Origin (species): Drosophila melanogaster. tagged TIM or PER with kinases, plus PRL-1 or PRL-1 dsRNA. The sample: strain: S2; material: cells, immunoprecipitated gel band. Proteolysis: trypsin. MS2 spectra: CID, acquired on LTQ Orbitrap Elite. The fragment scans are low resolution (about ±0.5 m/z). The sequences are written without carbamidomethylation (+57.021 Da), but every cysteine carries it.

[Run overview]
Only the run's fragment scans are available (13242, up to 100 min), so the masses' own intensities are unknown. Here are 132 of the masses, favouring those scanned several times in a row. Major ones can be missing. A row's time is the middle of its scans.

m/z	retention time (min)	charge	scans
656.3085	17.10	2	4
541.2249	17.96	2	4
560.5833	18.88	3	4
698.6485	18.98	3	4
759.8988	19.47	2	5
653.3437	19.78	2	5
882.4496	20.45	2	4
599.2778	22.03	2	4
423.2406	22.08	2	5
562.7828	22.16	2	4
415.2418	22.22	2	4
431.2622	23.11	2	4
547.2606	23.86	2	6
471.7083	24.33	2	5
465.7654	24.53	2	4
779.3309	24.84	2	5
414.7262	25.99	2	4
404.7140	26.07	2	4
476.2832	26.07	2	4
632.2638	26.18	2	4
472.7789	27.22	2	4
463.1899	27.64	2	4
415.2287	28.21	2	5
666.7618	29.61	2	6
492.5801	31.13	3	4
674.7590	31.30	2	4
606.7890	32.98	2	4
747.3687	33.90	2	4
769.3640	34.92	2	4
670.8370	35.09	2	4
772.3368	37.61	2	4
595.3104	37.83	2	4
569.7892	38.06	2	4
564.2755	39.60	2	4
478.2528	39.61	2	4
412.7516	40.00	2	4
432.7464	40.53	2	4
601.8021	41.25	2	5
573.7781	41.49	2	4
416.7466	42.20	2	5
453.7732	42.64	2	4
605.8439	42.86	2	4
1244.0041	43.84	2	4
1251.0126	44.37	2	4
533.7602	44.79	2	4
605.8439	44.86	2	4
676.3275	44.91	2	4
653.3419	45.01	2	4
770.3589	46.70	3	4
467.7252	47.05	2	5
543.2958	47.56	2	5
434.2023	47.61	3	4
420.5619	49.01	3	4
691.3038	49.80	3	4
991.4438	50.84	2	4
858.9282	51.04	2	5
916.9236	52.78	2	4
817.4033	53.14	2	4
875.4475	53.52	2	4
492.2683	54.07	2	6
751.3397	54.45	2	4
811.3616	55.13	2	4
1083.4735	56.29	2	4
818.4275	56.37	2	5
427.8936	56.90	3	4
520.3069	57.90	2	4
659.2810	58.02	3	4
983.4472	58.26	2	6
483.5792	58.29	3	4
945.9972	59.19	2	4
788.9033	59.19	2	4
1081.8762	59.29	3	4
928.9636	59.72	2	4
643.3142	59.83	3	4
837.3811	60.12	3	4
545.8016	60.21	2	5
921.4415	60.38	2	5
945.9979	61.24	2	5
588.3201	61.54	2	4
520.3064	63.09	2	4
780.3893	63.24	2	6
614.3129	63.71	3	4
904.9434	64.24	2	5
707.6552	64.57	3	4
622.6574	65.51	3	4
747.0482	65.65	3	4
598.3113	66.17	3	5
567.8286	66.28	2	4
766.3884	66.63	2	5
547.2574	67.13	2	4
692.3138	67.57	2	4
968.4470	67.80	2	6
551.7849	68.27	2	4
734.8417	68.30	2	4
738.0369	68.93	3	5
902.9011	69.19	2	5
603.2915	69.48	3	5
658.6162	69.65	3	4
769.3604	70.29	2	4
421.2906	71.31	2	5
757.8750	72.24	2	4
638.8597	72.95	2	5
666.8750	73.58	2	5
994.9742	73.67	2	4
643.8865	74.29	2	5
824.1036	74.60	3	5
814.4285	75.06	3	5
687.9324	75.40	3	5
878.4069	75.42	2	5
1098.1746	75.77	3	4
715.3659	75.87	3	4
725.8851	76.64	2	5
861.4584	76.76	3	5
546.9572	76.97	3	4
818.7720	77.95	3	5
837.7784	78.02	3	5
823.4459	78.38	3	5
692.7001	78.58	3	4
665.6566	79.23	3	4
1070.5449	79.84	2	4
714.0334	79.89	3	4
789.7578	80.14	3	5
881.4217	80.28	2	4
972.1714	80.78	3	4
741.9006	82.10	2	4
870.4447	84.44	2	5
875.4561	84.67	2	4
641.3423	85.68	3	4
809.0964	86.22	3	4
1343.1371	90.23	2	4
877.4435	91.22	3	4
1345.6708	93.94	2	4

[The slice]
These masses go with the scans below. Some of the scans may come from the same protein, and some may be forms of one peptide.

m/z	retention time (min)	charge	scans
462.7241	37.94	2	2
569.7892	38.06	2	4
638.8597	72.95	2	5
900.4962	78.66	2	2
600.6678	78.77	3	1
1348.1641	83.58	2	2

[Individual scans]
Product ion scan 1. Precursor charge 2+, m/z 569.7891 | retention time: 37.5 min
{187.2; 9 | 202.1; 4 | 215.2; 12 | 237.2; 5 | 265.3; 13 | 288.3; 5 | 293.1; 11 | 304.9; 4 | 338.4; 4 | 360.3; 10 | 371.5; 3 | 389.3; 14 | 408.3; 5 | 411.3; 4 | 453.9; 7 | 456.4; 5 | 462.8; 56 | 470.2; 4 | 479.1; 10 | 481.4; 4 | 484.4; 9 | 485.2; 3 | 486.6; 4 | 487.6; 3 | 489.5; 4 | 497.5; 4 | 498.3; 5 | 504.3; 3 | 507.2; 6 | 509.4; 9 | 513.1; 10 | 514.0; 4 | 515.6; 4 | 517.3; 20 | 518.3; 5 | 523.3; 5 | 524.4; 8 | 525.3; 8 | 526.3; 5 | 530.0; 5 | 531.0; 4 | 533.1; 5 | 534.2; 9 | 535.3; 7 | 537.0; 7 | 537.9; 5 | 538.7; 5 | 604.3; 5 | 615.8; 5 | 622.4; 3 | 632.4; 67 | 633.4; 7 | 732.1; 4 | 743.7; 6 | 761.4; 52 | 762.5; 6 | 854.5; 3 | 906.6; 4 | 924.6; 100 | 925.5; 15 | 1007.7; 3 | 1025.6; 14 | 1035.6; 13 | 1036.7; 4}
Ranked matches:
1. LTYEDQTLR [high]
Labelled peaks:
ion	m/z
y(7)	924.6
y(5)	632.4
y(7) 2+	462.8
y(6)	761.4
y(4)	517.3
y(7) M+1	925.5
y(8)	1025.6
y(3)	389.3
b(2)	215.2
b(3)-H2O	360.3
a(2)	187.2
y(5) M+1	633.4
y(6) M+1	762.5
b(4)	507.2
b(5)-H2O	604.3
y(2)	288.3
y(4) M+1	518.3
b(5)	622.4

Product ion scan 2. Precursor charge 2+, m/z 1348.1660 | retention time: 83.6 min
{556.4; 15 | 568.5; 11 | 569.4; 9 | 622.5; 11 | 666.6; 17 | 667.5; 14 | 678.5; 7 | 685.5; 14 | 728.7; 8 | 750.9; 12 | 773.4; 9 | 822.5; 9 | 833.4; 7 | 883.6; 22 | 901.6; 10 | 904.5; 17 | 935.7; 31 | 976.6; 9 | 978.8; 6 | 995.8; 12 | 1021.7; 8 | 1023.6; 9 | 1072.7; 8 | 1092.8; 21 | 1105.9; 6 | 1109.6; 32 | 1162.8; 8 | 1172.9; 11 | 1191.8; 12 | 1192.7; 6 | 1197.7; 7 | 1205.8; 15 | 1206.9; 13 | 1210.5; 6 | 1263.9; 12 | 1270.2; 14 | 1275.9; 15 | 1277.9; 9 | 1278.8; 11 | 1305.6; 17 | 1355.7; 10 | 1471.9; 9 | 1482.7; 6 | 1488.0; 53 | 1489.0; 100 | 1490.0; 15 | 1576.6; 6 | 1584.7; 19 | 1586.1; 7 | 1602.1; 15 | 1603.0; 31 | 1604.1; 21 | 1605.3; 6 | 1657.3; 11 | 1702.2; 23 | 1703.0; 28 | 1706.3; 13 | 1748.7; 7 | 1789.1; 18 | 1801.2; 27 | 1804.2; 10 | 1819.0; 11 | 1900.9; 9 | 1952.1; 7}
Ranked matches:
1. GCLEGDTYVVNPNALAILEEINYK [fairly high]
Labelled peaks:
ion	m/z
y(13)	1488.0
y(20)-H2O 2+	1109.6
y(9)	1092.8
b(12)	1305.6
y(5)	666.6
y(10)	1205.8
y(14)	1602.1
y(10) M+1	1206.9
b(9)	995.8
b(11)-NH3	1191.8
y(8)	1021.7
b(15)-H2O	1586.1
b(11)-NH3 M+1	1192.7

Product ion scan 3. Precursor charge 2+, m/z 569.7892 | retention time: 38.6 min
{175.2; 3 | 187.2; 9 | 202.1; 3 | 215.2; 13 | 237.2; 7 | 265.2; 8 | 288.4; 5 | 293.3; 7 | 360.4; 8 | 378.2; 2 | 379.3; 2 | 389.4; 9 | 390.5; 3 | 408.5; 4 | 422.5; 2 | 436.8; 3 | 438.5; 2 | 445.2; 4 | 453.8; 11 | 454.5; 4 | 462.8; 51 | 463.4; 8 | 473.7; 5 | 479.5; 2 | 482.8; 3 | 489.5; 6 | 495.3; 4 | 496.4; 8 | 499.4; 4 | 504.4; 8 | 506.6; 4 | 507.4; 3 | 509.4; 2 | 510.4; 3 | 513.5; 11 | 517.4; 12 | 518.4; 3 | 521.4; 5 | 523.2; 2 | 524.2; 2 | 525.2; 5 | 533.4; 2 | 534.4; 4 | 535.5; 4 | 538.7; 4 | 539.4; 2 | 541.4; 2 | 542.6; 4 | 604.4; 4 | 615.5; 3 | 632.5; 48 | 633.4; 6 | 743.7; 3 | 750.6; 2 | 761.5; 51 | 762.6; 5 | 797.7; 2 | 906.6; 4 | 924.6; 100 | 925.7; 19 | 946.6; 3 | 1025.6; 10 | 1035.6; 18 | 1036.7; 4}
The same precursor as scan 1. Recurring here: scan 1's y(2), y(3), y(4), y(5), y(6), y(7), y(7) 2+ and y(8).
Ranked matches:
1. LTYEDQTLR [high]
Labelled peaks:
ion	m/z
y(7)	924.6
y(7) 2+	462.8
y(6)	761.5
y(5)	632.5
y(7) M+1	925.7
b(2)	215.2
y(4)	517.4
y(7)-H2O 2+	453.8
y(8) 2+	513.5
y(8)	1025.6
y(3)	389.4
a(2)	187.2
b(3)-H2O	360.4
y(8)-H2O 2+	504.4
y(5) M+1	633.4
y(6) M+1	762.6
y(2)	288.4
y(7)-H2O	906.6
b(5)-H2O	604.4
y(4)-H2O	499.4
b(4)	507.4
y(1)	175.2
y(3) M+1	390.5
y(4) M+1	518.4
y(5)-NH3	615.5
b(8)-H2O	946.6
b(3)	378.2

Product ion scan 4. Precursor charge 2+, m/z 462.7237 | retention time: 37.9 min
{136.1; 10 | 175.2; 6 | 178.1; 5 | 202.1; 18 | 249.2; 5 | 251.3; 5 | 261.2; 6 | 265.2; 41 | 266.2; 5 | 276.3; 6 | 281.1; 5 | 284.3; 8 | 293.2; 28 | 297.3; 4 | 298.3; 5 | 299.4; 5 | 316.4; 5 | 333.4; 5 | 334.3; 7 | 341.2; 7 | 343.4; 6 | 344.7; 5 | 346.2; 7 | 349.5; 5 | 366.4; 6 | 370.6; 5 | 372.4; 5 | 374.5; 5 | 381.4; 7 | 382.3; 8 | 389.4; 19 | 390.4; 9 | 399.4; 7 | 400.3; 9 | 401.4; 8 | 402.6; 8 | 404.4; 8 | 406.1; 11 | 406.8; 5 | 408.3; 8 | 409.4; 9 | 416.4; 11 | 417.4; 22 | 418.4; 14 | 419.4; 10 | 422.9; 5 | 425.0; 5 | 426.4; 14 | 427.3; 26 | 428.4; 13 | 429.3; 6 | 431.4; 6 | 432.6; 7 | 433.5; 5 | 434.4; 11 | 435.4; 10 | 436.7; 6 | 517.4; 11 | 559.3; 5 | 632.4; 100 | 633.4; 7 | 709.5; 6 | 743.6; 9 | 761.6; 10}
Compared with scan 1, the neutral mass is about 214.13 Da lighter. Recurring here: that scan's y(3), y(4), y(5) and y(6). Shifted by that mass: that scan's b(4) to 293.2 (b(2) here), b(5) to 408.3 (b(3) here).
Ranked matches:
1. YEDQTLR [fairly high]
Labelled peaks:
ion	m/z
y(5)	632.4
a(2)	265.2
b(2)	293.2
y(3)	389.4
y(4)	517.4
y(6)	761.6
b(3)	408.3
y(5) M+1	633.4
y(1)	175.2

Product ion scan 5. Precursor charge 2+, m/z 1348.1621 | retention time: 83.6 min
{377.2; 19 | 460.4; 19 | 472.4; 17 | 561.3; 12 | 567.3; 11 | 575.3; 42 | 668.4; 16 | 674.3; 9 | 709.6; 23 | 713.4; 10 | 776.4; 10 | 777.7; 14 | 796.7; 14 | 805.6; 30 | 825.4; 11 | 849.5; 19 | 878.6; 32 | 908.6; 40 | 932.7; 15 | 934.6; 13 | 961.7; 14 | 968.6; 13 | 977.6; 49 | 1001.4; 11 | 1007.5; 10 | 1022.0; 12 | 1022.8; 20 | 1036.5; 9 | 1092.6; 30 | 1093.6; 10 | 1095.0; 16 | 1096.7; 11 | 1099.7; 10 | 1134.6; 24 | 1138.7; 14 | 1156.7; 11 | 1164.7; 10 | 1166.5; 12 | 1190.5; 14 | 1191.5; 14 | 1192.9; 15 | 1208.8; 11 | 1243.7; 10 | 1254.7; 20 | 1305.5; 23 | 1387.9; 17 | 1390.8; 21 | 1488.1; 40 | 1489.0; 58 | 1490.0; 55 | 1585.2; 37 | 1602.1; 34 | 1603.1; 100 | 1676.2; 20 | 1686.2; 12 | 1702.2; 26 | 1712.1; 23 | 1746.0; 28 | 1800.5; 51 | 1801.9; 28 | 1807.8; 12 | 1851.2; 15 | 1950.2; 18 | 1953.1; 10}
Ranked matches:
1. GCLEGDTYVVNPNALAILEEINYK [low]
Labelled peaks:
ion	m/z
y(16)	1800.5
b(9)-H2O	977.6
y(7)	908.6
y(13)	1488.1
y(14)	1602.1
b(8)-H2O	878.6
y(9)	1092.6
b(12)	1305.5
y(12)	1390.8
b(4)	460.4
b(11)-H2O	1190.5
b(11)	1208.8
y(9) M+1	1093.6

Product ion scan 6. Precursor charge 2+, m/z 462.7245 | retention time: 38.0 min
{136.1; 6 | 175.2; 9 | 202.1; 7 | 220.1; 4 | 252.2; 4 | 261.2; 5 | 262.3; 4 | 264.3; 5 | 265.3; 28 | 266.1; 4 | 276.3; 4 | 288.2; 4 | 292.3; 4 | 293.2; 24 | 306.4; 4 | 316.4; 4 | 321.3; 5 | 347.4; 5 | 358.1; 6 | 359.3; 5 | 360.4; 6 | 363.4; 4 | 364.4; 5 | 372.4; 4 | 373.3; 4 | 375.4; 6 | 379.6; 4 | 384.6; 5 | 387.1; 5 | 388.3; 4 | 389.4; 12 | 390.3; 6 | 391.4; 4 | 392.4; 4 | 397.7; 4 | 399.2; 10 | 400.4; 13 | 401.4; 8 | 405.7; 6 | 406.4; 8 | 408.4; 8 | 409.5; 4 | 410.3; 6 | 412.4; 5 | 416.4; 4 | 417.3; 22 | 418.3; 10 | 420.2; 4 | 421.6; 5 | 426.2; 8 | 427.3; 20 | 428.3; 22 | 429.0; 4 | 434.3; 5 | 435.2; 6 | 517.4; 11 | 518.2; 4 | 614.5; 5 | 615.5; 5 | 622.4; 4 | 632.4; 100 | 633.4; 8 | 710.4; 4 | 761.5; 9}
Same precursor as scan 4 and at about the same time. The peaks in common include scan 4's b(2), y(1), y(3), y(4), y(5) and y(6).
Ranked matches:
1. YEDQTLR [high]
Labelled peaks:
ion	m/z
y(5)	632.4
a(2)	265.3
b(2)	293.2
y(3)	389.4
y(4)	517.4
y(6)	761.5
y(1)	175.2
y(5) M+1	633.4
y(2)	288.2

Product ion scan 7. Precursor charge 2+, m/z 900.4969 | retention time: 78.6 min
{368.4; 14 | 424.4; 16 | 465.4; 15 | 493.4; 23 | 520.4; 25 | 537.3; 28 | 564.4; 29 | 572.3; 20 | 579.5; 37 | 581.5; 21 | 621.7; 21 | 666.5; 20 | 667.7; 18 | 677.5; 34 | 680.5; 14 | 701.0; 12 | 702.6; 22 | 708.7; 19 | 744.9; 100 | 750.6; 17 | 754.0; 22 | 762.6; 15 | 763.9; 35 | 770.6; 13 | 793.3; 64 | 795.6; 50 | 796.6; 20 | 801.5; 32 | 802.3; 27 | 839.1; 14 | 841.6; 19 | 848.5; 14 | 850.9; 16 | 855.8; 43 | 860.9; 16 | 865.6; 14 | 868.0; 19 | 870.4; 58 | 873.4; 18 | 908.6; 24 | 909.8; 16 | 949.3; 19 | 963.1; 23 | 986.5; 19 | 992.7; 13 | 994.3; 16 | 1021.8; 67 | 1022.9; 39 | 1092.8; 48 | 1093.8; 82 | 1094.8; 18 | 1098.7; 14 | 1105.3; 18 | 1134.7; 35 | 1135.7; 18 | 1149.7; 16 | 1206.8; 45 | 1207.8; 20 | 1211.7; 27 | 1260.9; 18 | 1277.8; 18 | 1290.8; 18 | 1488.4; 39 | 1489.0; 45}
Relative to scan 2, the neutral mass is about 895.34 Da lighter. The peaks in common include that scan's y(5), y(8) and y(9).
Ranked matches:
1. VVNPNALAILEEINYK [high]
Labelled peaks:
ion	m/z
y(13) 2+	744.9
y(8)	1021.8
y(6)	795.6
y(9)	1092.8
y(8) M+1	1022.9
b(11)	1134.7
y(14) 2+	801.5
y(4)	537.3
y(4)-NH3	520.4
y(7)	908.6
y(5)	666.5
y(6) M+1	796.6
b(7)	708.7
b(11) M+1	1135.7
y(3)	424.4
y(7) M+1	909.8
b(8)-NH3	762.6
a(7)	680.5

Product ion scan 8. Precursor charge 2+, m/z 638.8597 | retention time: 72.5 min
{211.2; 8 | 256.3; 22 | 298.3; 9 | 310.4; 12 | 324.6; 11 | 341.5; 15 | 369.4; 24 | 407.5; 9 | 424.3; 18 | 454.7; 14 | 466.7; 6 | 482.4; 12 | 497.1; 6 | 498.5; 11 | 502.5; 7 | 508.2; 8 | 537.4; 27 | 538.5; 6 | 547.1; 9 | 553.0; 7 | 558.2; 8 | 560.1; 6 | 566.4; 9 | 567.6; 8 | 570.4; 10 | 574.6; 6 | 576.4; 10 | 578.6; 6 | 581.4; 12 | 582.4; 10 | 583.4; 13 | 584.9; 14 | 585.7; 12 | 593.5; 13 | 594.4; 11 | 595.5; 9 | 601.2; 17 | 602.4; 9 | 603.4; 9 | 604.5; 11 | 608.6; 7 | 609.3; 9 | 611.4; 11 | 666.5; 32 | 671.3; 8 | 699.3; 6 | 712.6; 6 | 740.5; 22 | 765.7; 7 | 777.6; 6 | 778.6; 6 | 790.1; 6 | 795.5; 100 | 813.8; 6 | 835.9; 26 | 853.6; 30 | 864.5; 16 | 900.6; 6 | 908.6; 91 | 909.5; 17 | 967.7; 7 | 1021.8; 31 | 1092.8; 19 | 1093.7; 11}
Against scan 7, the neutral mass is about 523.27 Da lighter. Shared peaks include that scan's y(3), y(4), y(5), y(6), y(7), y(8) and y(9). Moved by the same mass: that scan's b(11) to 611.4 (b(6) here).
Ranked matches:
1. ALAILEEINYK [high]
Labelled peaks:
ion	m/z
y(6)	795.5
y(7)	908.6
y(5)	666.5
y(8)	1021.8
b(8)	853.6
y(4)	537.4
b(4)	369.4
b(7)	740.5
b(3)	256.3
y(9)	1092.8
y(3)	424.3
y(7) M+1	909.5
b(6)-H2O	593.5
y(2)	310.4
b(5)	482.4
b(6)	611.4
y(9) M+1	1093.7
y(9) 2+	547.1
y(8)-H2O 2+	502.5
b(9)	967.7
y(4) M+1	538.5
y(6)-NH3	778.6
y(6)-H2O	777.6

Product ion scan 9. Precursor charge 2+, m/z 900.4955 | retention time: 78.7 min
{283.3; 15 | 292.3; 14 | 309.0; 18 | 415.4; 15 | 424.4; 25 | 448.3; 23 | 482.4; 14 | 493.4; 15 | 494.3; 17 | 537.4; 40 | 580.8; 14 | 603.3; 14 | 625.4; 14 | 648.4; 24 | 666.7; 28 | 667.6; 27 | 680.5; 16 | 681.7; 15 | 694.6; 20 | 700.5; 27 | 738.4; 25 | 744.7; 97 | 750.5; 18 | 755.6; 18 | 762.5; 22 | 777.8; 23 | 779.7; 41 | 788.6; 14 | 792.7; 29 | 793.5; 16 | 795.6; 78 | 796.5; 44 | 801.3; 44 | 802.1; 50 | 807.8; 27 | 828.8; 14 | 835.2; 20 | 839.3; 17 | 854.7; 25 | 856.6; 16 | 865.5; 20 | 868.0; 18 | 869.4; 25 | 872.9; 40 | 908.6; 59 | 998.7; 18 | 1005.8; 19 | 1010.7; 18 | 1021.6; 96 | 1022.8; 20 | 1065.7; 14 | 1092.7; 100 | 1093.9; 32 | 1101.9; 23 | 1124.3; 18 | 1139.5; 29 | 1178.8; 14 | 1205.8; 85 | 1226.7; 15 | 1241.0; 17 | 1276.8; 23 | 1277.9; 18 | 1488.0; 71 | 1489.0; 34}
The same precursor as scan 7 and at about the same time. The peaks in common include scan 7's y(3), y(4), y(5), y(6), y(7), y(8), y(9) and y(13) 2+.
Ranked matches:
1. VVNPNALAILEEINYK [high]
Labelled peaks:
ion	m/z
y(9)	1092.7
y(13) 2+	744.7
y(8)	1021.6
y(10)	1205.8
y(6)	795.6
y(13)	1488.0
y(7)	908.6
y(6) M+1	796.5
b(8)	779.7
y(4)	537.4
y(13) M+1	1489.0
y(5)	666.7
y(3)	424.4
y(11)	1276.8
b(8)-NH3	762.5
y(8) M+1	1022.8
b(10)	1005.8
y(11) M+1	1277.9
a(7)	680.5
y(2)-H2O	292.3

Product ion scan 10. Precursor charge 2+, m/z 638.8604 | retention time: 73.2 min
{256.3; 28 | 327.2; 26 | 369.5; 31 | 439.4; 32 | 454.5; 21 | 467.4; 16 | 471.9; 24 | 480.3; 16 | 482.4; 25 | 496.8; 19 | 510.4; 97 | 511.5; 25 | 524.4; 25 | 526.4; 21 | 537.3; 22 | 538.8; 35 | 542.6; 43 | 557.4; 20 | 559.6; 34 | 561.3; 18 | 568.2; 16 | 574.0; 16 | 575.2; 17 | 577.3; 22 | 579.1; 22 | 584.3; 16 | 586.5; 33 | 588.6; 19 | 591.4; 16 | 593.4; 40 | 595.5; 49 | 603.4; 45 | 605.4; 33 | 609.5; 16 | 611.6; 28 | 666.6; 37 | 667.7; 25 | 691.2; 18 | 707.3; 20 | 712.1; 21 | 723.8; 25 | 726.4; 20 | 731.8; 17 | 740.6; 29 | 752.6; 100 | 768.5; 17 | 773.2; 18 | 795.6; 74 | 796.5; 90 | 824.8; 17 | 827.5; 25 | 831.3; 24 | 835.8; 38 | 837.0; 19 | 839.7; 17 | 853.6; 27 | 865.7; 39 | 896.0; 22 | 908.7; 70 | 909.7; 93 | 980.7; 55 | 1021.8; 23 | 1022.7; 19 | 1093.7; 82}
The same precursor as scan 8. Recurring here: that scan's b(6), b(7), b(8), y(4), y(5), y(6), y(7) and y(8).
Ranked matches:
1. ALAILEEINYK [high]
Labelled peaks:
ion	m/z
y(6)	795.6
y(7)	908.7
y(10) 2+	603.4
y(5)	666.6
b(4)	369.5
b(7)	740.6
b(6)	611.6
b(3)	256.3
b(8)	853.6
b(5)	482.4
y(8)	1021.8
y(4)	537.3

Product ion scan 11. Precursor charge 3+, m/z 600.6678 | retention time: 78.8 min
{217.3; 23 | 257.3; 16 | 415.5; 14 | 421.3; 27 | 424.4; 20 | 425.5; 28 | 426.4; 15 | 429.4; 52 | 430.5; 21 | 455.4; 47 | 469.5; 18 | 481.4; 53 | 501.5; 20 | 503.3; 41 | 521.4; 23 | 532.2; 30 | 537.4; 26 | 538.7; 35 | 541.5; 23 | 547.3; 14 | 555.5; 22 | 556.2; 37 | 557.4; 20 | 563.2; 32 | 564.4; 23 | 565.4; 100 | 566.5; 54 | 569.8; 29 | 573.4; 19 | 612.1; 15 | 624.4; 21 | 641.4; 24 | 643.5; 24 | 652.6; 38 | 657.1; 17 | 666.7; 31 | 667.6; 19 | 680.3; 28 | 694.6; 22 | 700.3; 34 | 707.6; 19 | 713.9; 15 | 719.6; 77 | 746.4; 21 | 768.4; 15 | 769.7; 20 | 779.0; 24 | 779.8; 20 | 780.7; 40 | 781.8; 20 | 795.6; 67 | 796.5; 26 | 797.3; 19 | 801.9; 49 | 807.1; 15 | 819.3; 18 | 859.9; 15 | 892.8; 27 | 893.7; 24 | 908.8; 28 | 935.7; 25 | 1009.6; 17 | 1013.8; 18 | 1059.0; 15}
The same neutral mass as scan 7, in a different charge state and at about the same time. Shared peaks include that scan's y(3), y(5), y(6), y(7) and y(14) 2+.
Ranked matches:
1. VVNPNALAILEEINYK [low]
Labelled peaks:
ion	m/z
y(6)	795.6
y(14) 2+	801.9
y(5)	666.7
y(7)	908.8
b(13)-H2O 2+	680.3
b(9)	892.8
y(6) M+1	796.5
b(14) 2+	746.4
y(3)	424.4
b(8)	779.8
y(9) 2+	547.3

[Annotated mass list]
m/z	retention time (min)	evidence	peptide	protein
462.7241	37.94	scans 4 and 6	YEDQTLR	tim
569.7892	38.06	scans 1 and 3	LTYEDQTLR	tim
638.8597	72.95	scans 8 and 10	ALAILEEINYK	tim
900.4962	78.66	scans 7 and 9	VVNPNALAILEEINYK	tim
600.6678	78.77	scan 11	VVNPNALAILEEINYK (uncertain)	tim, if the peptide is right
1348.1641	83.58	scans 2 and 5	GCLEGDTYVVNPNALAILEEINYK	tim

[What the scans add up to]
- Scans 1, 2, 3, 4, 6, 7, 8, 9 and 10: 5 peptides of Protein timeless (tim, P49021). These scans cover residues 18-50 of its 1398 residues. Scans 5 and 11 may belong here too.